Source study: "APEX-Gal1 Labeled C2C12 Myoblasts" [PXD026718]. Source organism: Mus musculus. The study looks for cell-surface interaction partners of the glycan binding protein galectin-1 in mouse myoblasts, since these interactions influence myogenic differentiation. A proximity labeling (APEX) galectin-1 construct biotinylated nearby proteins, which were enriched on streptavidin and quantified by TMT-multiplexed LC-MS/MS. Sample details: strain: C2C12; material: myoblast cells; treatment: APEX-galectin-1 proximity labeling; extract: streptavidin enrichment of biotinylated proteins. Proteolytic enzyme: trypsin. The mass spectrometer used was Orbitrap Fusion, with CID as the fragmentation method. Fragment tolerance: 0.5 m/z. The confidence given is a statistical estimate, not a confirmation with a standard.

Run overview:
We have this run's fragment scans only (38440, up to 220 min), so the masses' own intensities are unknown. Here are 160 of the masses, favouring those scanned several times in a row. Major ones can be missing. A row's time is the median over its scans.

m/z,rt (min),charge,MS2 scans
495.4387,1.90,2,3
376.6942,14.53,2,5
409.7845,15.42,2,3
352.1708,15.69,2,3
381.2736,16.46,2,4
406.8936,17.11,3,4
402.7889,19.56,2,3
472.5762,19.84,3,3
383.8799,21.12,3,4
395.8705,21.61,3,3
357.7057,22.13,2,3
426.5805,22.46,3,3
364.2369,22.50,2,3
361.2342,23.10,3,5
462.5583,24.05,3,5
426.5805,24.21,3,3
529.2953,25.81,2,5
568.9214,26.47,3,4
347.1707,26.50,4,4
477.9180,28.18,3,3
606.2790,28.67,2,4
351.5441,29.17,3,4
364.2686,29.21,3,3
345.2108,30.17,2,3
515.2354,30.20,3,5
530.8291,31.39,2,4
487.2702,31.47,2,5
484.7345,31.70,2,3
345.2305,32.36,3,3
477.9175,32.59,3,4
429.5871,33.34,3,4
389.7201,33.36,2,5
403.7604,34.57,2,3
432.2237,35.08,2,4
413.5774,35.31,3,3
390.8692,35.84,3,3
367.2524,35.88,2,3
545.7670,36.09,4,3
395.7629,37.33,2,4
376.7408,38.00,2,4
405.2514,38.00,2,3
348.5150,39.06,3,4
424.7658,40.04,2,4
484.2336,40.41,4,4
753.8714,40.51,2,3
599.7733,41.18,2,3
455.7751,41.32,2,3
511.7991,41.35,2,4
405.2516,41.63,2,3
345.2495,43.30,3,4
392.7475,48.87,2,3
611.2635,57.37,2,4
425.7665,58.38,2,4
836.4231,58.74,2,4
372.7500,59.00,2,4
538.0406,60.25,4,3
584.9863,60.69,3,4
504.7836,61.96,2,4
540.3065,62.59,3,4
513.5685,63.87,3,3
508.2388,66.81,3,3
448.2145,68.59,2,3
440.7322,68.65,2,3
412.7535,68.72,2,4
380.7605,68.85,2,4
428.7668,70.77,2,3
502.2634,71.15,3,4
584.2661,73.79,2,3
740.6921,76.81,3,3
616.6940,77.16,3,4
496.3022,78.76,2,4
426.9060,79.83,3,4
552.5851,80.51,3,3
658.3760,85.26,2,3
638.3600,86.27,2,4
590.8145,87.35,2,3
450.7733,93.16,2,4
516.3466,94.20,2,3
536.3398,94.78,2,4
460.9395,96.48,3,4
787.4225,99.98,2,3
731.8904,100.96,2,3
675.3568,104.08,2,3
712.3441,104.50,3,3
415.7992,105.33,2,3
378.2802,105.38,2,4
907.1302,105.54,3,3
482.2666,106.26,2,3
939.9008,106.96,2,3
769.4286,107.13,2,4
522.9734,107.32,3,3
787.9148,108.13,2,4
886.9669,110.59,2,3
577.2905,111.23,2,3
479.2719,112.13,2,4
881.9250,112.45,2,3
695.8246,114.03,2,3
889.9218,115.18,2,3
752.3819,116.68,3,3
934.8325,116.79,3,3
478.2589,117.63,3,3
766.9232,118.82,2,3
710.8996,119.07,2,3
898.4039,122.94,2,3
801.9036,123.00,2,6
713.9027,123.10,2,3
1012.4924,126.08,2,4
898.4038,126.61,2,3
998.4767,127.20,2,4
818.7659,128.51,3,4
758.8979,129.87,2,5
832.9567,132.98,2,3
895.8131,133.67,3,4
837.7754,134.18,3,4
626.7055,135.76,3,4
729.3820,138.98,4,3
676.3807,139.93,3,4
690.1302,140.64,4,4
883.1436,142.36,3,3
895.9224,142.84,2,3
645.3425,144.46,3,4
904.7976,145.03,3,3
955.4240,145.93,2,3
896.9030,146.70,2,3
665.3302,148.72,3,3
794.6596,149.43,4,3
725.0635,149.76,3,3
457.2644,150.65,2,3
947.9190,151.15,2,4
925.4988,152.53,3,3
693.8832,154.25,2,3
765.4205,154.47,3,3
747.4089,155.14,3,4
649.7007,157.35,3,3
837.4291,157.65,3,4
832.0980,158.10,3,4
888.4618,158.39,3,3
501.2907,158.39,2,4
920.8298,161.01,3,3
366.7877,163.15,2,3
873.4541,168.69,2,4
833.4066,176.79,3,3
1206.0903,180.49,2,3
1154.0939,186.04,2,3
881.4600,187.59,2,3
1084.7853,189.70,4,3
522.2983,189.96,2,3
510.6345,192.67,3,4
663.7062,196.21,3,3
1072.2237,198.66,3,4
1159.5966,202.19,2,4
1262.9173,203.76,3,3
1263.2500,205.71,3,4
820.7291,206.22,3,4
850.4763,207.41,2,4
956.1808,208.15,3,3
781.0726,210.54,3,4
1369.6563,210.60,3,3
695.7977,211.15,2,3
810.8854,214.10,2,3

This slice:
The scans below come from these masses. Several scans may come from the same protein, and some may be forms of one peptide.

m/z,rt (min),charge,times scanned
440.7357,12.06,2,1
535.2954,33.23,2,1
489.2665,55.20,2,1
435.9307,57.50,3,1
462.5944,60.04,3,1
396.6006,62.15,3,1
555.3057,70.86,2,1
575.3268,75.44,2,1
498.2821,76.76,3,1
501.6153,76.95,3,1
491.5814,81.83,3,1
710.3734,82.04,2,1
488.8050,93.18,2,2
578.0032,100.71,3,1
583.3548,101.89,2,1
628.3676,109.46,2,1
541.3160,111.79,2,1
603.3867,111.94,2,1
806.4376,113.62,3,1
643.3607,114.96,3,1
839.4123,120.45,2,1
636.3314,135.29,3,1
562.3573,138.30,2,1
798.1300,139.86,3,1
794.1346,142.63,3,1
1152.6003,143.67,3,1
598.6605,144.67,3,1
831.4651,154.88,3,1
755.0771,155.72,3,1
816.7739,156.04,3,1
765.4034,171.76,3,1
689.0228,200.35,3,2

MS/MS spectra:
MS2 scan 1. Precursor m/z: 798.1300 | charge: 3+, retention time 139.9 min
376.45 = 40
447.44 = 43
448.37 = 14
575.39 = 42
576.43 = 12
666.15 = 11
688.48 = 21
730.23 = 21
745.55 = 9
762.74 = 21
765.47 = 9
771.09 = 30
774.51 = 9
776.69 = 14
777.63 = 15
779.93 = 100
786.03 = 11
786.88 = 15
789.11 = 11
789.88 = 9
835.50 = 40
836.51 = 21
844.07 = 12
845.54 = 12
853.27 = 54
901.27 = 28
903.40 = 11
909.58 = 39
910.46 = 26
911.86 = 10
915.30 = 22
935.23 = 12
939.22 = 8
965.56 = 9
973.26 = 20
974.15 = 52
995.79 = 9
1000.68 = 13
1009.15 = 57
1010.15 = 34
Peak annotations: y(1) (376.45) | y(2) (447.44) | y(2) iso1 (448.37) | y(3) (575.39) | y(3) iso1 (576.43) | b(9)^2+ (666.15) | y(4) (688.48) | b(10)^2+ (730.23) | y(5) (835.50) | y(5) iso1 (836.51) | b(12)-H2O^2+ (844.07) | b(12)^2+ (853.27) | b(13)^2+ (909.58) | b(15)^2+ (1009.15)
What it could be:
  IK[TMT6plex]NDFQNLQQVFLQAK[TMT6plex] (0.90)

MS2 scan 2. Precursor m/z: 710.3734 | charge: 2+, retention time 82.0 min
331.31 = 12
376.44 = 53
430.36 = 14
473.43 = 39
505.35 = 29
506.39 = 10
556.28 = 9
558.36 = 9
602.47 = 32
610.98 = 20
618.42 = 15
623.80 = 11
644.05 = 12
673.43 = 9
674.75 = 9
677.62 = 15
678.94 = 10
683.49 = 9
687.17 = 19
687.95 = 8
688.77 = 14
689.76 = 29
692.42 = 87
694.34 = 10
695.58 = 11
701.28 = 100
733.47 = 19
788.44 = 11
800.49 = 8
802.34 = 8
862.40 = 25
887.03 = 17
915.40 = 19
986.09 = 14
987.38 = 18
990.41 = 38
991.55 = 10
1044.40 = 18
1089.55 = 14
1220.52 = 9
Peak annotations: b(3) (331.31) | y(1) (376.44) | b(4) (430.36) | y(2) (505.35) | y(2) iso1 (506.39) | b(5) (558.36) | y(8)^2+ (610.98) | y(3) (618.42) | b(6) (687.17) | parent-H2O^2+ (701.28) | y(4) (733.47) | b(7) (802.34) | y(5) (862.40) | b(8) (915.40) | y(6) (990.41) | y(6) iso1 (991.55) | b(9) (1044.40) | y(7) (1089.55) | y(8) (1220.52)
What it could be:
  AQMVQEDLEK[TMT6plex] (0.99)

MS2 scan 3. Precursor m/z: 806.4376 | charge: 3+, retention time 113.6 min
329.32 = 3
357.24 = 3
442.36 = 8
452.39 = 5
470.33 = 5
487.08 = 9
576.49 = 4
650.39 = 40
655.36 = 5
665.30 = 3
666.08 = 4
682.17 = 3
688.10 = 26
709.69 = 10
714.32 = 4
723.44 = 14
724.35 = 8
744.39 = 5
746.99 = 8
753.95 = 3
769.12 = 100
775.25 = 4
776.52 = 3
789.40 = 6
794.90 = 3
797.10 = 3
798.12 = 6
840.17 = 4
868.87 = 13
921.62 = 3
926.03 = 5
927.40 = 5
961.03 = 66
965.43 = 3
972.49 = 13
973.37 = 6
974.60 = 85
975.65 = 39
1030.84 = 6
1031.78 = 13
Peak annotations: b(4) (357.24) | a(5) (442.36) | b(5) (470.33) | y(7)^2+ (487.08) | y(3) (576.49) | y(14)^3+ (650.39) | y(15)^3+ (688.10) | b(12)^2+ (723.44) | y(9)^2+ (746.99) | y(11)^2+ (840.17) | y(12)^2+ (868.87) | b(16)^2+ (921.62) | y(13)^2+ (926.03) | y(7) (972.49) | y(7) iso1 (973.37) | y(14)^2+ (974.60)
What it could be:
  GEGILPDGGEYK[TMT6plex]PPSDSLK[TMT6plex] (0.99)

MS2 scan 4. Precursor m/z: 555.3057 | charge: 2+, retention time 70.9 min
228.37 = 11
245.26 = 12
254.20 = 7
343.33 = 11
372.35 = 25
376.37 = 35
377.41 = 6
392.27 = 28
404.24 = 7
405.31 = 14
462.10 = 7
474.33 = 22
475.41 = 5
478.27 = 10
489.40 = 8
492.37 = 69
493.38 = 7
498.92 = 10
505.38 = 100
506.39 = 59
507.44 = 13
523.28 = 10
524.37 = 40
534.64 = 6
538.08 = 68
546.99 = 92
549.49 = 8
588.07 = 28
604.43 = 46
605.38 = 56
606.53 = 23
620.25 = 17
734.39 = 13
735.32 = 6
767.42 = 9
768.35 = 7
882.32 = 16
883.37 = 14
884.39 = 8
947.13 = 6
Peak annotations: b(2) (228.37) | b(3) (343.33) | y(1) (376.37) | y(1) iso1 (377.41) | a(4) (478.27) | y(6)^2+ (498.92) | y(2) (505.38) | y(3) (604.43) | b(5) (605.38) | b(5) iso1 (606.53) | b(6) (734.39) | b(6) iso1 (735.32) | y(4) (767.42)
What it could be:
  INDYVEK[TMT6plex] (0.99)

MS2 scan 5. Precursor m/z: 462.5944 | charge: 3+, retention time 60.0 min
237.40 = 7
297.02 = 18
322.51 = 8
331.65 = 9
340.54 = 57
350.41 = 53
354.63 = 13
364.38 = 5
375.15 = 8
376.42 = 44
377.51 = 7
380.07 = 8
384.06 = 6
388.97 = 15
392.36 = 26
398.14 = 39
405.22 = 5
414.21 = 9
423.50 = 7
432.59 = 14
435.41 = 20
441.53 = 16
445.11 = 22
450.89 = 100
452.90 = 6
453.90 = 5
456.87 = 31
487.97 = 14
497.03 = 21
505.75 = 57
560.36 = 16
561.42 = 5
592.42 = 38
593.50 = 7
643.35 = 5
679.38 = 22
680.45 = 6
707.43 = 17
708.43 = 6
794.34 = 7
Peak annotations: y(4)^2+ (340.54) | b(4)^2+ (354.63) | y(1) (376.42) | y(1) iso1 (377.51) | b(5)-H2O^2+ (388.97) | b(5)^2+ (398.14) | y(5)^2+ (414.21) | b(6)^2+ (441.53) | parent-H2O^3+ (456.87) | b(7)-H2O^2+ (497.03) | b(7)^2+ (505.75) | b(3) (560.36) | b(3) iso1 (561.42) | y(3) (592.42) | y(3) iso1 (593.50) | y(4) (679.38) | y(4) iso1 (680.45) | b(4) (707.43) | b(4) iso1 (708.43) | b(5) (794.34)
What it could be:
  SK[TMT6plex]DFSSEK[TMT6plex] (0.98)

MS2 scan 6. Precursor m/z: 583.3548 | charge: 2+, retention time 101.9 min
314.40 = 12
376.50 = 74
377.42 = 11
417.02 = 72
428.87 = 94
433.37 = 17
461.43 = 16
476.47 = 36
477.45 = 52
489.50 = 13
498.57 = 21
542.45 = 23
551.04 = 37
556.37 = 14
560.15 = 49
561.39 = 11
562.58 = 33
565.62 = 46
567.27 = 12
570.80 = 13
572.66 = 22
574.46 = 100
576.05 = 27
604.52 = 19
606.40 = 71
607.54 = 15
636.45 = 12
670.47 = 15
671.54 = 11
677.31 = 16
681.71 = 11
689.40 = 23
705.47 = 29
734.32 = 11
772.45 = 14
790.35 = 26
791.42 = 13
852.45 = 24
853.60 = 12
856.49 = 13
Peak annotations: b(3) (314.40) | y(1) (376.50) | y(1) iso1 (377.42) | b(4) (461.43) | y(6)^2+ (476.47) | y(2) (477.45) | b(5)-H2O (542.45) | b(5) (560.15) | parent-H2O^2+ (574.46) | y(3) (606.40) | y(3) iso1 (607.54) | b(6) (689.40) | y(4) (705.47) | b(7)-H2O (772.45) | b(7) (790.35) | b(7) iso1 (791.42) | y(5) (852.45) | y(5) iso1 (853.60)
What it could be:
  TIVFVETK[TMT6plex] (0.50)
  TLVFVETK[TMT6plex] (0.50)
Leucine and isoleucine cannot be told apart here.

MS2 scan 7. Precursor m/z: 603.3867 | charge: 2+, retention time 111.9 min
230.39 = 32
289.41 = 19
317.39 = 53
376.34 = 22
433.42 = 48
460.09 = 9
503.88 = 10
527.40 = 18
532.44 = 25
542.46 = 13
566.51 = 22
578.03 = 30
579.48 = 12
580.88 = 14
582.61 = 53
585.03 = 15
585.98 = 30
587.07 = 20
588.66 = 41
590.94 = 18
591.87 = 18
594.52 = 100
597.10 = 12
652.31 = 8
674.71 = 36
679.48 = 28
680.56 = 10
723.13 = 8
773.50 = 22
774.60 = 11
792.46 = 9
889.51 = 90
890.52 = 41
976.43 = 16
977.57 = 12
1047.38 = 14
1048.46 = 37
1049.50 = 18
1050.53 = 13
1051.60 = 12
Peak annotations: a(1) (289.41) | b(1) (317.39) | y(1) (376.34) | y(2) (433.42) | b(3) (527.40) | y(3) (532.44) | parent-H2O^2+ (594.52) | y(4) (679.48) | y(4) iso1 (680.56) | b(5) (773.50) | b(5) iso1 (774.60) | y(5) (792.46) | y(6) (889.51) | y(6) iso1 (890.52)
What it could be:
  [TMT6plex]-SPLFVGK[TMT6plex] (0.98)

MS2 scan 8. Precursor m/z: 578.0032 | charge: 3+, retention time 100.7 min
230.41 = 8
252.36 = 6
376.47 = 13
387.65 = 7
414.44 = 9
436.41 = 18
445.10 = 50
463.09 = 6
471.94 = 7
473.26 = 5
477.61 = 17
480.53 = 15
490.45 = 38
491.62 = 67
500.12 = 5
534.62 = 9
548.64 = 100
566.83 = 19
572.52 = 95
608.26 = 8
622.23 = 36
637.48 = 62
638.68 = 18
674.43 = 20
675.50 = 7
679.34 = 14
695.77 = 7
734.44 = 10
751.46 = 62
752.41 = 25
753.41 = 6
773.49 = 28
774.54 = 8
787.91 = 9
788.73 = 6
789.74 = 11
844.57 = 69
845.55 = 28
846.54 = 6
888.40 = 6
Peak annotations: y(1) or y(4)^2+ (376.47) | b(5)^2+ (387.65) | b(2) (414.44) | y(5)^2+ (445.10) | y(2)-NH3 (473.26) | y(6)^2+ (480.53) | y(2) (490.45) | b(7)^2+ (491.62) | b(8)^2+ (548.64) | b(9)^2+ (622.23) | y(3) (637.48) | y(3) iso1 (638.68) | b(4) (674.43) | b(4) iso1 (675.50) | b(10)^2+ (679.34) | y(10)^2+ (695.77) | y(4)-NH3 (734.44) | y(4) (751.46) | y(4) iso1 (752.41) | b(5) (773.49) | b(5) iso1 (774.54) | b(6) (844.57) | b(6) iso1 (845.55) | y(5) (888.40)
What it could be:
  [TMT6plex]-IAPYVAHNFNK[TMT6plex] (0.99)

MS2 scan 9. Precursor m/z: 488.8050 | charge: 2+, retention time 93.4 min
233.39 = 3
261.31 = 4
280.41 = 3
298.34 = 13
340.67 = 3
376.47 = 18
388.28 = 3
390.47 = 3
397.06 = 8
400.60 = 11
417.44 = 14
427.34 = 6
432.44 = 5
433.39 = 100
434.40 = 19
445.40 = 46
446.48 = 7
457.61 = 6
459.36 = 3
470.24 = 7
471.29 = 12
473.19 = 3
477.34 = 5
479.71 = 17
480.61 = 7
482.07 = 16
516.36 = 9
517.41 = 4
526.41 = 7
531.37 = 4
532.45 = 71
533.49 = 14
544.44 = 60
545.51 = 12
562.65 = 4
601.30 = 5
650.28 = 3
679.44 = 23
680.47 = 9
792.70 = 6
Compared with scan 7, this peptide measures about 229.16 Da lighter. Recurring here: scan 7's y(1), y(2), y(3), y(4) and y(5). Moved by the same mass: scan 7's b(3) to 298.34, b(5) to 544.44.
Peak annotations: b(3)-H2O (280.41) | b(3) (298.34) | y(1) (376.47) | y(5)^2+ (397.06) | b(4)-H2O (427.34) | y(2) (433.39) | y(2) iso1 (434.40) | b(4) (445.40) | b(4) iso1 (446.48) | b(5)-H2O (526.41) | y(3) (532.45) | y(3) iso1 (533.49) | b(5) (544.44) | b(5) iso1 (545.51) | y(4) (679.44) | y(4) iso1 (680.47) | y(5) (792.70)
What it could be:
  SPLFVGK[TMT6plex] (0.98)

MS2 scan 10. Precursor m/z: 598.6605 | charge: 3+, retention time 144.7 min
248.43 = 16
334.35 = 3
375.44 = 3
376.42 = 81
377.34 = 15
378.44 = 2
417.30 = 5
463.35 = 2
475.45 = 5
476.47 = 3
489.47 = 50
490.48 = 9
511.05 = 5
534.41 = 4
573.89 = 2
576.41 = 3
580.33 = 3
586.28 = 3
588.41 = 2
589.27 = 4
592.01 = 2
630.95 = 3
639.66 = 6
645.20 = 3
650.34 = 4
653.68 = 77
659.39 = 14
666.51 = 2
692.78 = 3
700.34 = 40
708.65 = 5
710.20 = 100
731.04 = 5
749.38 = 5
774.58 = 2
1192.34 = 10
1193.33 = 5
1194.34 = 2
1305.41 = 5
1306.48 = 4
Peak annotations: b(3) (334.35) | y(1) (376.42) | y(1) iso1 (377.34) | b(4) (463.35) | y(2) (489.47) | y(2) iso1 (490.48) | b(9)^2+ (511.05) | b(5) (534.41) | y(8)^2+ (573.89) | y(9)^2+ (630.95) | b(12)^2+ (653.68) | y(10)^2+ (666.51) | b(13)^2+ (710.20) | y(11)^2+ (731.04) | y(5) (774.58) | b(11) (1192.34) | b(11) iso1 (1193.33)
What it could be:
  AYVEANQMLGDLIK[TMT6plex] (0.98)

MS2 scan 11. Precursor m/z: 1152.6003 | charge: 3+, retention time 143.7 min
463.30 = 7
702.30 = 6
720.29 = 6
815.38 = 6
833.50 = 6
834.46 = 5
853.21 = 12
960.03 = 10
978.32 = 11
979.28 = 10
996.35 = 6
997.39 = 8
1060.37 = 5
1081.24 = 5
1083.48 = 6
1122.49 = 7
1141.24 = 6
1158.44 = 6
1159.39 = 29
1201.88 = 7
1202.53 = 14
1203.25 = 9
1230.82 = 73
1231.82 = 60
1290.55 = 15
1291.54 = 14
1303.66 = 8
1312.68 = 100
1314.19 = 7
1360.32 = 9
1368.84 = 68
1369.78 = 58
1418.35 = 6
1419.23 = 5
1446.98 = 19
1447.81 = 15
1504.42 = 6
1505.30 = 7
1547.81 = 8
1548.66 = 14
Peak annotations: b(7)-H2O (702.30) | b(7) (720.29) | b(8) (833.50) | y(13)^2+ (853.21) | y(15)^2+ (960.03) | b(9)-H2O (978.32) | b(9) (996.35) | y(26)-H2O^3+ (997.39) | b(19)^2+ (1083.48) | b(11)-H2O (1122.49) | y(20)^2+ (1202.53) | y(21)^2+ (1230.82) | y(11) (1290.55) | y(11) iso1 (1291.54) | y(22)^2+ (1312.68) | b(24)^2+ (1360.32) | y(23)^2+ (1368.84) | y(24)^2+ (1418.35) | y(25)^2+ (1446.98) | y(26)^2+ (1504.42) | y(27)^2+ (1547.81)
What it could be:
  TPYSDGVLYGSPTAENVGK[TMT6plex]PTIIEITAYNR (0.90)

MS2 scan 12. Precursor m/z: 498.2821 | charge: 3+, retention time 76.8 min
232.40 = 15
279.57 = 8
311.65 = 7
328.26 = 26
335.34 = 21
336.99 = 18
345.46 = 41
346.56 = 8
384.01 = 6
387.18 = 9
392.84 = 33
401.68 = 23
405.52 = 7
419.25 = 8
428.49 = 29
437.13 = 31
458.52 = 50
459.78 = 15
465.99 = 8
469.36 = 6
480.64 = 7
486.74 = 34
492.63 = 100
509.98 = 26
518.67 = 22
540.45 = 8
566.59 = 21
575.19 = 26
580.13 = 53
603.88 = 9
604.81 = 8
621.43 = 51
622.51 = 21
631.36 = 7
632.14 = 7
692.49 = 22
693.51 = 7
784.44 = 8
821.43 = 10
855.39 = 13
Peak annotations: y(2) (232.40) | b(3)^2+ (279.57) | y(5)^2+ (311.65) | b(4)^2+ (336.99) | y(3) (345.46) | b(5)^2+ (401.68) | b(6)^2+ (437.13) | y(4) (458.52) | b(2) (486.74) | parent-H2O^3+ (492.63) | b(7)^2+ (518.67) | b(3)-NH3 (540.45) | b(8)^2+ (575.19) | y(5) (621.43) | y(5) iso1 (622.51) | y(6) (692.49) | y(6) iso1 (693.51) | y(7) (821.43)
What it could be:
  QK[TMT6plex]ADEAYLIGR (0.99)

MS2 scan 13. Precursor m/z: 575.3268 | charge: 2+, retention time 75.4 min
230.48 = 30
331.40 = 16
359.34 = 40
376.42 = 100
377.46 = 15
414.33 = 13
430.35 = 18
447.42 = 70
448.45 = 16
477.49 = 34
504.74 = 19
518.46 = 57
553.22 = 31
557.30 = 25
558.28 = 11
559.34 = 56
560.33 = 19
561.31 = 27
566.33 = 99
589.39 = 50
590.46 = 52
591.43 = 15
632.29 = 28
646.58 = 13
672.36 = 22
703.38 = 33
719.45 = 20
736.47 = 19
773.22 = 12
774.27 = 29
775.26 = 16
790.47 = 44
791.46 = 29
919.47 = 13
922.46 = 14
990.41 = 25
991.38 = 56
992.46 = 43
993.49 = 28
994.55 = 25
Peak annotations: y(1) (376.42) | y(1) iso1 (377.46) | b(4) (414.33) | y(2)-NH3 (430.35) | y(2) (447.42) | y(2) iso1 (448.45) | y(3) (518.46) | b(5) (561.31) | parent-H2O^2+ (566.33) | y(4) (589.39) | b(6) (632.29) | b(7) (703.38) | y(5)-NH3 (719.45) | y(5) (736.47) | b(8) (774.27) | b(8) iso1 (775.26) | y(7) (922.46)
What it could be:
  VQDAFAAAK[TMT6plex] (0.99)

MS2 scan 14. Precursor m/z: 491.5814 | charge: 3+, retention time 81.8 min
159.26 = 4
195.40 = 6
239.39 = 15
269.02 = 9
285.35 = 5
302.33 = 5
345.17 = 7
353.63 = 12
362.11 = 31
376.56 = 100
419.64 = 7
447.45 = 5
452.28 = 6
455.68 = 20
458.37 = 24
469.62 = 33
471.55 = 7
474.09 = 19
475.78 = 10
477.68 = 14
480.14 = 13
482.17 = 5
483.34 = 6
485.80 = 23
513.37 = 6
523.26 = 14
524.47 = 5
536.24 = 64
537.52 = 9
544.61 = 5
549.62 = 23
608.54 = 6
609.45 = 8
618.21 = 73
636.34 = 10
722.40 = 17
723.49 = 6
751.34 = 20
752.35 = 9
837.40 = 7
Peak annotations: y(3)^2+ (362.11) | b(6)^2+ (376.56) | b(7)^2+ (469.62) | y(5)^2+ (475.78) | parent-H2O^3+ (485.80) | b(4) (523.26) | y(2) (536.24) | b(8)^2+ (549.62) | y(7)^2+ (618.21) | b(5) (636.34) | y(3) (722.40) | y(3) iso1 (723.49) | b(6) (751.34) | b(6) iso1 (752.35) | y(4) (837.40)
What it could be:
  THFHIDWC[Carbamidomethyl]K[TMT6plex] (0.99)

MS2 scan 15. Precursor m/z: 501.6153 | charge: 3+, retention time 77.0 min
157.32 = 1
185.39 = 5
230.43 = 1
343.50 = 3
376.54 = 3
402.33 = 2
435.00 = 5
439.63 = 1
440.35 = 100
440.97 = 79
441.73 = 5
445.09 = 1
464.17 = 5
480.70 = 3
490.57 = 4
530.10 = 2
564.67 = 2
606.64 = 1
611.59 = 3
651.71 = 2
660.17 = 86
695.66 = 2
Relative to scan 8, this peptide measures about 229.16 Da lighter. Shared peaks include that scan's y(2), y(6)^2+ and y(10)^2+. Shifted by that mass: scan 8's b(2) to 185.39.
Peak annotations: b(2) (185.39) | y(10)^3+ (464.17) | y(6)^2+ (480.70) | y(2) (490.57) | y(7)^2+ (530.10) | y(8)^2+ (611.59) | y(9)^2+ (660.17) | y(10)^2+ (695.66)
What it could be:
  IAPYVAHNFNK[TMT6plex] (0.99)

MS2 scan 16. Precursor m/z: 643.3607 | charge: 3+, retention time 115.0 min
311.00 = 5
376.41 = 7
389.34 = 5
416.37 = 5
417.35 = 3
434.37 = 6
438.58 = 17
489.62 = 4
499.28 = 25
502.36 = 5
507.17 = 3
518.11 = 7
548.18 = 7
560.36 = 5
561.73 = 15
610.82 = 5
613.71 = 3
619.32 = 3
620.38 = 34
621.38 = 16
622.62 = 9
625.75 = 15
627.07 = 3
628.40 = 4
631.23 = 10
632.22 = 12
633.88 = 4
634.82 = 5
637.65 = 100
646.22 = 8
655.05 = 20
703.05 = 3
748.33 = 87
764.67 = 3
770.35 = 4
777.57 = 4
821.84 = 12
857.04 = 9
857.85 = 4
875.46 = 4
Peak annotations: y(1) (376.41) | b(4)-H2O (416.37) | b(4) (434.37) | y(9)^3+ (499.28) | y(6)^2+ (561.73) | y(3) (620.38) | y(3) iso1 (621.38) | y(7)^2+ (625.75) | parent-H2O^3+ (637.65) | b(10)^2+ (655.05) | y(9)^2+ (748.33) | y(10)^2+ (821.84) | y(11)^2+ (857.04)
What it could be:
  QSAFPFESGK[TMT6plex]PFK[TMT6plex] (0.99)

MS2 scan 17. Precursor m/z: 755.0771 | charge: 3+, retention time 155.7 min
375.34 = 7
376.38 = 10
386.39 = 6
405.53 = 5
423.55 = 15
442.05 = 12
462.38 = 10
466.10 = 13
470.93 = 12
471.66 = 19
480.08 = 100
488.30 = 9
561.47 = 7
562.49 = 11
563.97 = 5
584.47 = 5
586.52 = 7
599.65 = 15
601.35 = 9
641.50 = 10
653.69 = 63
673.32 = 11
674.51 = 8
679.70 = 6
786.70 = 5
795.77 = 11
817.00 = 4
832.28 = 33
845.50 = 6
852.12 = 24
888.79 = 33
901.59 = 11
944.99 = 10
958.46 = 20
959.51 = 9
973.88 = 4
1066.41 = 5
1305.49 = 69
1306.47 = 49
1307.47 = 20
Peak annotations: y(4) (462.38) | b(7)^2+ (480.08) | b(5) (488.30) | y(5) (561.47) | b(9)^2+ (563.97) | b(10)^2+ (599.65) | b(6) (601.35) | y(12)^2+ (653.69) | y(17)^3+ (673.32) | b(11)^2+ (679.70) | b(13)^2+ (795.77) | y(13)^2+ (832.28) | b(14)^2+ (852.12) | y(14)^2+ (888.79) | b(15)^2+ (901.59) | b(16)^2+ or y(15)^2+ (944.99) | b(7) (958.46) | b(7) iso1 (959.51) | y(16)^2+ (973.88) | y(9) (1066.41) | y(12) (1305.49) | y(12) iso1 (1306.47)
What it could be:
  DMAGLLK[TMT6plex]PAAC[Carbamidomethyl]TMLVSSLR (0.99)

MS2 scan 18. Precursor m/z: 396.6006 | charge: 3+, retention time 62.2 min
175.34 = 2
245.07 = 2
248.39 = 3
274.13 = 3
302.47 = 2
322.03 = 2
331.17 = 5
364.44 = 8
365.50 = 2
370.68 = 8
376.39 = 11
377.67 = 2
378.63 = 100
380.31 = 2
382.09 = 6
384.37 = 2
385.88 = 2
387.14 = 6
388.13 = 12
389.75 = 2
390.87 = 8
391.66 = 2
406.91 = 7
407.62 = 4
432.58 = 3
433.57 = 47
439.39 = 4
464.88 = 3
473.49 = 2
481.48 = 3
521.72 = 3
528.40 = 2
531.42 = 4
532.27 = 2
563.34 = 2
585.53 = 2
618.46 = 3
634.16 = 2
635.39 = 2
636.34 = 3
Peak annotations: y(1) (376.39) | b(6)^2+ (378.63) | y(2) (433.57)
What it could be:
  K[TMT6plex]AVGGLGK[TMT6plex] (0.65)
  [TMT6plex]-KAVGGLGK[TMT6plex] (0.10)
The peaks do not settle the modification site.

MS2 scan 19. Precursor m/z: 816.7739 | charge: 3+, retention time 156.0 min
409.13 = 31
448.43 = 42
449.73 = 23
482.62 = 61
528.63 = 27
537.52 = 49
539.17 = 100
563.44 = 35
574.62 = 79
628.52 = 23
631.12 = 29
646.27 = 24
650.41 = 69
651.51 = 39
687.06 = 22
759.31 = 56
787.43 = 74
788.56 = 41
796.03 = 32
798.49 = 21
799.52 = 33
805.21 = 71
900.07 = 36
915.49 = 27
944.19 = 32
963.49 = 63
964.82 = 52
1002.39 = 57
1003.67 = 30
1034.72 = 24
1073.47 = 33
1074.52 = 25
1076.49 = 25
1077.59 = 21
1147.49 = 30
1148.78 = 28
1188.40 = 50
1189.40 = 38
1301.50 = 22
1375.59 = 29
Peak annotations: y(10)-H2O^2+ or y(10)-NH3^2+ (528.63) | y(10)^2+ (537.52) | y(5) (563.44) | b(10)^2+ (631.12) | b(4) (646.27) | y(6) (650.41) | y(13)^2+ (687.06) | b(5) (759.31) | y(7) (787.43) | y(7) iso1 (788.56) | b(6)-H2O (798.49) | b(15)^2+ (900.07) | y(8) (915.49) | b(7) (963.49) | y(9) (1002.39) | b(18)-H2O^2+ (1034.72) | y(10) (1073.47) | b(8) (1076.49) | b(8) iso1 (1077.59) | b(9) (1147.49) | y(11) (1188.40) | y(11) iso1 (1189.40) | y(12) (1301.50) | b(11) (1375.59)
What it could be:
  [TMT6plex]-AFPTLGFLALDASQHSSLSTR (0.99)

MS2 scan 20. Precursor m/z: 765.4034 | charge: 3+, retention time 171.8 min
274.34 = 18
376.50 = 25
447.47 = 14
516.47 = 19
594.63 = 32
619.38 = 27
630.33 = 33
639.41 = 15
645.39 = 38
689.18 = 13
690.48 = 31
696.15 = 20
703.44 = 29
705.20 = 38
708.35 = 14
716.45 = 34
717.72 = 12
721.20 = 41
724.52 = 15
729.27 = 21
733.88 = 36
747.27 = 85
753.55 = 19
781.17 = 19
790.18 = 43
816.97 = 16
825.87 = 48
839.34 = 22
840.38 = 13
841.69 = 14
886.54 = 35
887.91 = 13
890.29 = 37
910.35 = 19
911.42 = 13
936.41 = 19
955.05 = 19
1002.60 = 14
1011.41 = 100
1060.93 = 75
Peak annotations: y(2) (274.34) | y(4) (516.47) | b(8)-H2O^2+ (630.33) | b(8)^2+ (639.41) | y(5) (645.39) | b(9)-H2O^2+ (696.15) | b(9)^2+ (705.20) | y(6) (716.45) | b(10)-H2O^2+ (724.52) | b(11)-H2O^2+ (781.17) | b(11)^2+ (790.18) | b(12)^2+ (825.87) | y(8) (886.54) | b(13)^2+ (890.29) | b(15)^2+ (1011.41) | b(16)^2+ (1060.93)
What it could be:
  TK[TMT6plex]YSLEYYMGLAEELVR (0.85)

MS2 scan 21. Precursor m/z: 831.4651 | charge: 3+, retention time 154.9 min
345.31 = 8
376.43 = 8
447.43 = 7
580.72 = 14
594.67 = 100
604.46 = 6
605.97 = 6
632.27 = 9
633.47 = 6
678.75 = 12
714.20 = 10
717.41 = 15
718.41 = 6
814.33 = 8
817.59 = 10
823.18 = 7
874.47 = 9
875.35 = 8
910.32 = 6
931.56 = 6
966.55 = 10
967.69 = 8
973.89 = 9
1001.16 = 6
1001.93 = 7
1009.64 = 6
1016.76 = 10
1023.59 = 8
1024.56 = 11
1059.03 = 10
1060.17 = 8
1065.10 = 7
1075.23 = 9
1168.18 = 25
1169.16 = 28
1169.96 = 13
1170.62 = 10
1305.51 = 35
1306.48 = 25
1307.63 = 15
Against scan 17, this peptide measures about 229.16 Da heavier. The peaks in common include that scan's y(12) and y(16)^2+. Shifted by that mass, divided by the ion's charge: scan 17's b(5) to 717.41, b(7)^2+ to 594.67, b(9)^2+ to 678.75, b(10)^2+ to 714.20, b(13)^2+ to 910.32.
Peak annotations: b(1) (345.31) | b(7)^2+ (594.67) | b(4) (604.46) | b(9)^2+ (678.75) | b(10)^2+ (714.20) | b(5) (717.41) | b(5) iso1 (718.41) | y(13)-H2O^2+ (823.18) | b(13)^2+ (910.32) | b(14)^2+ (966.55) | y(16)^2+ (973.89) | b(7)-NH3 (1170.62) | y(12) (1305.51) | y(12) iso1 (1306.48)
What it could be:
  [TMT6plex]-DMAGLLK[TMT6plex]PAAC[Carbamidomethyl]TMLVSSLR (0.99)

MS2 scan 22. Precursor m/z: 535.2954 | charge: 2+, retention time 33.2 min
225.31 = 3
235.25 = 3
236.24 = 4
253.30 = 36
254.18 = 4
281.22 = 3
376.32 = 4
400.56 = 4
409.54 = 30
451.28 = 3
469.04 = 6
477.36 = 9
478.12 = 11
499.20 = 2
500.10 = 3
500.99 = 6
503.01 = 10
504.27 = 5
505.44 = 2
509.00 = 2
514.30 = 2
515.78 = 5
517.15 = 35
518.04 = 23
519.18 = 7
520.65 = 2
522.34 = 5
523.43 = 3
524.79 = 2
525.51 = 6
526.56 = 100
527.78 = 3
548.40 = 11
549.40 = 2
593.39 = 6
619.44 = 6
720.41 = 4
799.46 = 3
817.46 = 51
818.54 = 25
Peak annotations: b(2)-H2O (235.25) | b(2) (253.30) | y(1) (376.32) | y(6)^2+ (409.54) | b(4) (451.28) | y(2) (477.36) | y(7)^2+ (478.12) | b(5)-H2O (504.27) | b(5)-H2O iso1 (505.44) | b(5) (522.34) | parent-H2O^2+ (526.56) | y(3) (548.40) | y(3) iso1 (549.40) | b(6) (593.39) | y(4) (619.44) | y(5) (720.41) | y(6)-H2O (799.46) | y(6) (817.46) | y(6) iso1 (818.54)
What it could be:
  DHPTAATK[TMT6plex] (0.99)

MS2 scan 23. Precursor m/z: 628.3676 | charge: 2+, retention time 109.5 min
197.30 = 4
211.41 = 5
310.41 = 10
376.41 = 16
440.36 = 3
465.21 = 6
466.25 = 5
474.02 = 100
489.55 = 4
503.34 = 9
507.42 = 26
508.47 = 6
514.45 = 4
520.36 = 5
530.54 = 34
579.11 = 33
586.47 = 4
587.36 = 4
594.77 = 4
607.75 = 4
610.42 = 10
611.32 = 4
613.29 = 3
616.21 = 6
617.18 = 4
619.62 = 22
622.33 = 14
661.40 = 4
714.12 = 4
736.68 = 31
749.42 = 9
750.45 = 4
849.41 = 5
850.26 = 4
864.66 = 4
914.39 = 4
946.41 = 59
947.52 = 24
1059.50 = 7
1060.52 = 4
Peak annotations: b(2) (197.30) | b(3) (310.41) | y(1) (376.41) | y(6)^2+ (474.02) | b(5)-NH3 (503.34) | y(2) (507.42) | y(2) iso1 (508.47) | b(5) (520.36) | y(7)^2+ (530.54) | y(8)^2+ (579.11) | parent-H2O^2+ (619.62) | y(3) (622.33) | y(4) (736.68) | b(7) (749.42) | b(7) iso1 (750.45) | y(5) (849.41) | y(6) (946.41) | y(6) iso1 (947.52) | y(7) (1059.50) | y(7) iso1 (1060.52)
What it could be:
  VPLPINDMK[TMT6plex] (0.99)

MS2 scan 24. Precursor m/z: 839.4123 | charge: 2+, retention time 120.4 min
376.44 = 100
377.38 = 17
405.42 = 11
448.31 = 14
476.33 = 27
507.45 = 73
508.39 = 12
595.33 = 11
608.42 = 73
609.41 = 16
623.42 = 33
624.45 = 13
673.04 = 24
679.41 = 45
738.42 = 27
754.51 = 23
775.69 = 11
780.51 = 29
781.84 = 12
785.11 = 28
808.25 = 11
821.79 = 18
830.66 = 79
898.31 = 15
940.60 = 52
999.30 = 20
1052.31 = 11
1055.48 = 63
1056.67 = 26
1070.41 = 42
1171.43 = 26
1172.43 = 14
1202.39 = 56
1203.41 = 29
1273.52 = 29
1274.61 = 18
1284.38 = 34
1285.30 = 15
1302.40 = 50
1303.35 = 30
Peak annotations: y(1) (376.44) | y(1) iso1 (377.38) | b(4) (405.42) | a(5) (448.31) | b(5) (476.33) | y(2) (507.45) | y(2) iso1 (508.39) | a(6) (595.33) | y(3) (608.42) | y(3) iso1 (609.41) | b(6) (623.42) | b(6) iso1 (624.45) | y(10)^2+ (673.04) | y(4) (679.41) | b(7) (738.42) | y(11)^2+ (754.51) | y(5) (780.51) | parent-H2O^2+ (830.66) | b(8) (898.31) | y(6) (940.60) | b(9) (999.30) | y(7) (1055.48) | y(7) iso1 (1056.67) | b(10) (1070.41) | b(11) (1171.43) | b(11) iso1 (1172.43) | y(8) (1202.39) | y(8) iso1 (1203.41) | y(9) (1273.52) | y(9) iso1 (1274.61) | b(12) (1302.40) | b(12) iso1 (1303.35)
What it could be:
  GLYAAFDC[Carbamidomethyl]TATMK[TMT6plex] (0.99)

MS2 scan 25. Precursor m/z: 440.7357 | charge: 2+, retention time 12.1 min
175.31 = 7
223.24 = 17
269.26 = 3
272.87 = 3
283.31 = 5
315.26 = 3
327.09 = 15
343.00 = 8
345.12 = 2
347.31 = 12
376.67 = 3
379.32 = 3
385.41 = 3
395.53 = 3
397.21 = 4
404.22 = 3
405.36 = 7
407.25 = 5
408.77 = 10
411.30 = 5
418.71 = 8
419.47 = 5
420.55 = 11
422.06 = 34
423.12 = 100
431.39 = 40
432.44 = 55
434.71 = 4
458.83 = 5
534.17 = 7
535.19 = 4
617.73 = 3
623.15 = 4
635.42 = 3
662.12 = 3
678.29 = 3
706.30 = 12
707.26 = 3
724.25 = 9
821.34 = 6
Peak annotations: y(3) (347.31) | b(3) (405.36) | parent-H2O^2+ (431.39) | b(4) (534.17) | y(5) (623.15) | b(5) (635.42) | a(6) (678.29) | b(6) (706.30) | y(6) (724.25)
What it could be:
  RTFETAR (0.99)

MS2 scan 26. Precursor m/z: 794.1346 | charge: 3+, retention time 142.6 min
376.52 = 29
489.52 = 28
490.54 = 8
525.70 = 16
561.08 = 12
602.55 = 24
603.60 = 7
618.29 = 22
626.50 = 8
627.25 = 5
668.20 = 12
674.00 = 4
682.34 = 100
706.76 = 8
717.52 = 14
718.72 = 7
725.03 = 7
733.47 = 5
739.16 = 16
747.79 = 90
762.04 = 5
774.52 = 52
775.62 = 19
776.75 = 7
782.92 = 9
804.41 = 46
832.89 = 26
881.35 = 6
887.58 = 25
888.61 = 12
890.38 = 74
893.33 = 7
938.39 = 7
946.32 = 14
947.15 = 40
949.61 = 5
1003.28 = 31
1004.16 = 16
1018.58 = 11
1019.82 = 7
Relative to scan 10, this peptide measures about 586.42 Da heavier. Shared peaks include that scan's y(1), y(2) and y(5). Shifted by that mass, divided by the ion's charge: that scan's b(9)^2+ to 804.41 (b(10)^2+ here), b(13)^2+ to 1003.28 (b(14)^2+ here).
Peak annotations: y(1) (376.52) | y(2) (489.52) | y(2) iso1 (490.54) | b(5)^2+ (525.70) | b(6)^2+ (561.08) | y(3) (602.55) | y(3) iso1 (603.60) | b(7)^2+ (618.29) | b(8)^2+ (682.34) | y(4) (717.52) | b(9)^2+ (747.79) | y(5) (774.52) | y(5) iso1 (775.62) | b(10)^2+ (804.41) | b(11)^2+ (832.89) | y(6) (887.58) | y(6) iso1 (888.61) | b(12)^2+ (890.38) | b(14)^2+ (1003.28) | y(7) (1018.58)
What it could be:
  [TMT6plex]-K[TMT6plex]AYVEANQMLGDLIK[TMT6plex] (0.99)

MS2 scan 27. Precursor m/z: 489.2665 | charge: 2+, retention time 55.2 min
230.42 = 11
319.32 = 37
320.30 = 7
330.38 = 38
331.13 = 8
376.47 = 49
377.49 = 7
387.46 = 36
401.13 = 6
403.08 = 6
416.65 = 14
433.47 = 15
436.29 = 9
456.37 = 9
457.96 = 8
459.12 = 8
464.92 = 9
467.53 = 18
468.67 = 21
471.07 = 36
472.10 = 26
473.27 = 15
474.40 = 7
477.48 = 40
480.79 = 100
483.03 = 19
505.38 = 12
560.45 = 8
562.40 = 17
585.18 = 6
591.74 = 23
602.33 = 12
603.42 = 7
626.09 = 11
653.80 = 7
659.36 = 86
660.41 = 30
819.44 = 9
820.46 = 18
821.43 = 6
Peak annotations: b(3) (319.32) | y(4)^2+ (330.38) | y(1) (376.47) | y(1) iso1 (377.49) | y(5)^2+ (387.46) | b(5)-NH3 (456.37) | y(2) (505.38) | y(3) (562.40) | b(6)-NH3 (585.18) | b(6) (602.33) | y(4) (659.36) | y(4) iso1 (660.41)
What it could be:
  FGNPGEK[TMT6plex] (0.98)

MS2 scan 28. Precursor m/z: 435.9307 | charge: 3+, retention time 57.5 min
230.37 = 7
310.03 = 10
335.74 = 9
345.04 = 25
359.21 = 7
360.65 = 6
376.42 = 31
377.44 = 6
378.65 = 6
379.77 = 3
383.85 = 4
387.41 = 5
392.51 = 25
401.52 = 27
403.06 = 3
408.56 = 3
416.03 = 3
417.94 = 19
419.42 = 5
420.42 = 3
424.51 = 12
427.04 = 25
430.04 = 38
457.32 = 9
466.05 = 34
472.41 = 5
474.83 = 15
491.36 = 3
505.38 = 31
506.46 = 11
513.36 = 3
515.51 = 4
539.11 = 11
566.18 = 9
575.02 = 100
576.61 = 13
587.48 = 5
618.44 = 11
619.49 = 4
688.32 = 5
Peak annotations: y(3)^2+ (310.03) | b(4)-H2O^2+ (335.74) | b(4)^2+ (345.04) | y(1) (376.42) | y(1) iso1 (377.44) | b(5)^2+ (401.52) | y(5)^2+ (417.94) | parent-H2O^3+ (430.04) | b(6)^2+ (466.05) | b(2) (472.41) | y(2) (505.38) | y(2) iso1 (506.46) | y(3) (618.44) | y(3) iso1 (619.49) | b(4) (688.32)
What it could be:
  NK[TMT6plex]DTLEK[TMT6plex] (0.95)

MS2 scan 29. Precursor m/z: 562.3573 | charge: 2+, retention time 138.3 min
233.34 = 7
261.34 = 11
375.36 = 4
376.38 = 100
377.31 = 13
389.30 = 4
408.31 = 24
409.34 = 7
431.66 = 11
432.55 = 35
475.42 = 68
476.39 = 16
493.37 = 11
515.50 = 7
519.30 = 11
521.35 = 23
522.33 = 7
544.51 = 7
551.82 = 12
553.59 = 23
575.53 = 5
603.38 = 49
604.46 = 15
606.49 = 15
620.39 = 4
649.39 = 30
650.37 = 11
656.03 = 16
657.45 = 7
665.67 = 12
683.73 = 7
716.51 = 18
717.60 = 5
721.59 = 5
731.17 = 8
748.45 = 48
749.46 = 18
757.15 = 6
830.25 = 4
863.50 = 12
Peak annotations: a(2) (233.34) | b(2) (261.34) | y(1) (376.38) | y(1) iso1 (377.31) | b(3) (408.31) | b(3) iso1 (409.34) | y(5)^2+ (432.55) | y(2) (475.42) | y(2) iso1 (476.39) | a(4) (493.37) | b(4) (521.35) | b(4) iso1 (522.33) | parent-H2O^2+ (553.59) | y(3) (603.38) | y(3) iso1 (604.46) | b(5) (649.39) | b(5) iso1 (650.37) | y(4) (716.51) | y(4) iso1 (717.60) | b(6) (748.45) | b(6) iso1 (749.46) | y(5) (863.50)
What it could be:
  LFFLQVK[TMT6plex] (0.98)

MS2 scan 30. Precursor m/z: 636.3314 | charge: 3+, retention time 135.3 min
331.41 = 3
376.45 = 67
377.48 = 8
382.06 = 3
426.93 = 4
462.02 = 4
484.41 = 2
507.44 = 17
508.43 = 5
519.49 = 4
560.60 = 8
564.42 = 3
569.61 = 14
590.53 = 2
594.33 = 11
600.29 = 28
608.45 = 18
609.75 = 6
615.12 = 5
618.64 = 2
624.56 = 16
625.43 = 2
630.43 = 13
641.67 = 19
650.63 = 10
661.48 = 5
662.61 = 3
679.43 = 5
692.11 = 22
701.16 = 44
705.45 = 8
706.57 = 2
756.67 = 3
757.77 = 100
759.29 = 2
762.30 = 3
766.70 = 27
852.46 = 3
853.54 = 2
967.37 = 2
Against scan 24, this peptide measures about 229.16 Da heavier. Recurring here: that scan's y(1), y(2), y(3) and y(4). Moved by the same mass: that scan's b(5) to 705.45, b(6) to 852.46.
Peak annotations: y(1) (376.45) | y(1) iso1 (377.48) | b(6)^2+ (426.93) | b(7)^2+ (484.41) | y(2) (507.44) | y(2) iso1 (508.43) | b(8)^2+ (564.42) | y(3) (608.45) | b(9)^2+ (615.12) | parent-H2O^3+ (630.43) | b(10)-H2O^2+ (641.67) | b(10)^2+ (650.63) | y(4)-H2O (661.48) | y(4)-H2O iso1 (662.61) | y(4) (679.43) | b(11)-H2O^2+ (692.11) | b(11)^2+ (701.16) | b(5) (705.45) | b(5) iso1 (706.57) | b(12)-H2O^2+ (757.77) | b(12)^2+ (766.70) | b(6) (852.46) | b(6) iso1 (853.54)
What it could be:
  [TMT6plex]-GLYAAFDC[Carbamidomethyl]TATMK[TMT6plex] (0.99)

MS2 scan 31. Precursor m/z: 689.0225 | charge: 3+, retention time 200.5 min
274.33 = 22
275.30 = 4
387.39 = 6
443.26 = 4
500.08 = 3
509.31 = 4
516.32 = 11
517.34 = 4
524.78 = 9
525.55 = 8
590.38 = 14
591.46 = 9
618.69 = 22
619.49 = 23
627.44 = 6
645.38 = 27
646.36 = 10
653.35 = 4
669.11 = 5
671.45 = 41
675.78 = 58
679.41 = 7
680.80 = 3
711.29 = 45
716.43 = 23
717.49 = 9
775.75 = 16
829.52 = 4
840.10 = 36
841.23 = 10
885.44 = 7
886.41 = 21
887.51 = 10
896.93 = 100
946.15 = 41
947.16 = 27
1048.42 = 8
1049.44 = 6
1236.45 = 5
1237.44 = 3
Compared with scan 20, the neutral mass is about 229.14 Da lighter. Recurring here: that scan's y(2), y(4), y(5), y(6) and y(8). Shifted by that mass, divided by the ion's charge: scan 20's b(8)^2+ to 524.78 (b(6)^2+ here), b(9)^2+ to 590.38 (b(7)^2+ here), b(11)^2+ to 675.78 (b(9)^2+ here), b(12)^2+ to 711.29 (b(10)^2+ here), b(13)^2+ to 775.75 (b(11)^2+ here).
Peak annotations: y(2) (274.33) | y(3) (387.39) | y(9)^2+ (509.31) | y(4) (516.32) | y(4) iso1 (517.34) | b(6)^2+ (524.78) | b(7)^2+ (590.38) | b(8)^2+ (618.69) | y(5)-H2O (627.44) | y(5) (645.38) | y(5) iso1 (646.36) | b(9)^2+ (675.78) | b(10)^2+ (711.29) | y(6) (716.43) | y(6) iso1 (717.49) | b(11)^2+ (775.75) | y(7) (829.52) | b(12)^2+ (840.10) | b(5) (885.44) | y(8) (886.41) | y(8) iso1 (887.51) | b(13)^2+ (896.93) | b(14)^2+ (946.15) | b(6) (1048.42) | b(6) iso1 (1049.44) | b(8) (1236.45) | b(8) iso1 (1237.44)
What it could be:
  [TMT6plex]-YSLEYYMGLAEELVR (0.99)

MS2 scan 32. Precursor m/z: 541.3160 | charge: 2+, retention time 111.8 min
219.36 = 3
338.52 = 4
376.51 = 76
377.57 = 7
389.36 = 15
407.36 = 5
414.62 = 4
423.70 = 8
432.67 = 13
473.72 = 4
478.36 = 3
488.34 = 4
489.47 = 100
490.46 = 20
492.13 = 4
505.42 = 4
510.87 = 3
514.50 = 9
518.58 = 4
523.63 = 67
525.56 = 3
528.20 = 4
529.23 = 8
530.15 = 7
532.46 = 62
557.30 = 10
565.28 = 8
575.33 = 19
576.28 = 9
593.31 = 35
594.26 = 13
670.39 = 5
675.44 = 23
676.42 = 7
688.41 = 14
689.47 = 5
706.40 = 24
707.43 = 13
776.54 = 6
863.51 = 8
Peak annotations: y(1) (376.51) | y(1) iso1 (377.57) | b(4) (407.36) | y(5)^2+ (432.67) | y(2) (489.47) | y(2) iso1 (490.46) | parent-H2O^2+ (532.46) | a(5) (565.28) | b(5)-H2O (575.33) | b(5)-H2O iso1 (576.28) | b(5) (593.31) | b(5) iso1 (594.26) | y(3) (675.44) | y(3) iso1 (676.42) | b(6)-H2O (688.41) | b(6)-H2O iso1 (689.47) | b(6) (706.40) | b(6) iso1 (707.43) | y(4) (776.54) | y(5) (863.51)
What it could be:
  AFSTWLK[TMT6plex] (0.99)

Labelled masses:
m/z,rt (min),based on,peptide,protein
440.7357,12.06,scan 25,RTFETAR,Sgce
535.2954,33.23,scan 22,DHPTAATK[TMT6plex],Pc
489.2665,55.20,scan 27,FGNPGEK[TMT6plex],Ddx5
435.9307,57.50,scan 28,NK[TMT6plex]DTLEK[TMT6plex],Colec12
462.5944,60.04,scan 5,SK[TMT6plex]DFSSEK[TMT6plex],Slc16a1
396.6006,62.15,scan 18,K[TMT6plex]AVGGLGK[TMT6plex] (uncertain),"DCD of Homo sapiens, a contaminant, if the peptide is right"
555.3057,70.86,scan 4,INDYVEK[TMT6plex],"SERPINA1 of Bos taurus, a contaminant"
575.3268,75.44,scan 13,VQDAFAAAK[TMT6plex],Slc7a5
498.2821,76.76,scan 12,QK[TMT6plex]ADEAYLIGR,Pc
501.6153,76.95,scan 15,IAPYVAHNFNK[TMT6plex],Pc
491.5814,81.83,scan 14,THFHIDWC[Carbamidomethyl]K[TMT6plex],Sgce
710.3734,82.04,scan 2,AQMVQEDLEK[TMT6plex],Msn
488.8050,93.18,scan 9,SPLFVGK[TMT6plex],"SERPINA1 of Bos taurus (or a close relative), a contaminant"
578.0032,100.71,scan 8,[TMT6plex]-IAPYVAHNFNK[TMT6plex],Pc
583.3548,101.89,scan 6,TIVFVETK[TMT6plex] (I or L uncertain),Ddx5 (or a close relative)
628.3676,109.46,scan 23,VPLPINDMK[TMT6plex],Sgce
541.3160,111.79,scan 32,AFSTWLK[TMT6plex],Msn
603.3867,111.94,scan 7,[TMT6plex]-SPLFVGK[TMT6plex],"SERPINA1 of Bos taurus (or a close relative), a contaminant"
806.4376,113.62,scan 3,GEGILPDGGEYK[TMT6plex]PPSDSLK[TMT6plex],Sgce
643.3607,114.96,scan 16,QSAFPFESGK[TMT6plex]PFK[TMT6plex],Lgals3
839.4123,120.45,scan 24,GLYAAFDC[Carbamidomethyl]TATMK[TMT6plex],Pc
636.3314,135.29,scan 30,[TMT6plex]-GLYAAFDC[Carbamidomethyl]TATMK[TMT6plex],Pc
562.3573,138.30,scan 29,LFFLQVK[TMT6plex],Msn (or a close relative)
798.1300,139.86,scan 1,IK[TMT6plex]NDFQNLQQVFLQAK[TMT6plex],Colec12
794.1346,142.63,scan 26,[TMT6plex]-K[TMT6plex]AYVEANQMLGDLIK[TMT6plex],Pc
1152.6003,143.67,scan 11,TPYSDGVLYGSPTAENVGK[TMT6plex]PTIIEITAYNR,Sgce
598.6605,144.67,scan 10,AYVEANQMLGDLIK[TMT6plex],Pc
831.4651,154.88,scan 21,[TMT6plex]-DMAGLLK[TMT6plex]PAAC[Carbamidomethyl]TMLVSSLR,Pc
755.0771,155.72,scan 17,DMAGLLK[TMT6plex]PAAC[Carbamidomethyl]TMLVSSLR,Pc
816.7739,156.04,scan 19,[TMT6plex]-AFPTLGFLALDASQHSSLSTR,Txndc15
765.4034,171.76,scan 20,TK[TMT6plex]YSLEYYMGLAEELVR,Pc
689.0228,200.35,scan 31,[TMT6plex]-YSLEYYMGLAEELVR,Pc

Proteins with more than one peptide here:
- Scans 1 and 28: 2 peptides of Collectin-12 (Colec12, Q8K4Q8). These scans cover residues 132-138 and 237-252 of its 742 residues.
- Scans 2, 29 and 32: 3 peptides of Moesin (Msn, P26041). These scans cover residues 54-60, 101-107 and 449-458 of its 577 residues. 1 of the peptides could also come from a close relative.
- Scans 3, 11, 14, 23 and 25: 5 peptides of Epsilon-sarcoglycan (Sgce, O70258). These scans cover residues 107-143, 211-219, 264-272 and 291-309 of its 437 residues.
- Scans 4, 7 and 9: 2 peptides of Alpha-1-antiproteinase (SERPINA1, P34955, Bos taurus), a common contaminant. These scans cover residues 179-185 and 403-409 of its 416 residues. 1 of the peptides could also come from a close relative.
- Scans 6 and 27: 2 peptides of Probable ATP-dependent RNA helicase DDX5 (Ddx5, Q61656). These scans cover residues 34-40 and 344-351 of its 614 residues. 1 of the peptides could also come from a close relative.
- Scans 8, 10, 12, 15, 17, 20, 21, 22, 24, 26, 30 and 31: 9 peptides of Pyruvate carboxylase, mitochondrial (Pc, Q05920). These scans cover residues 78-88, 435-442, 590-600, 716-732, 742-760, 843-855 and 892-906 of its 1178 residues.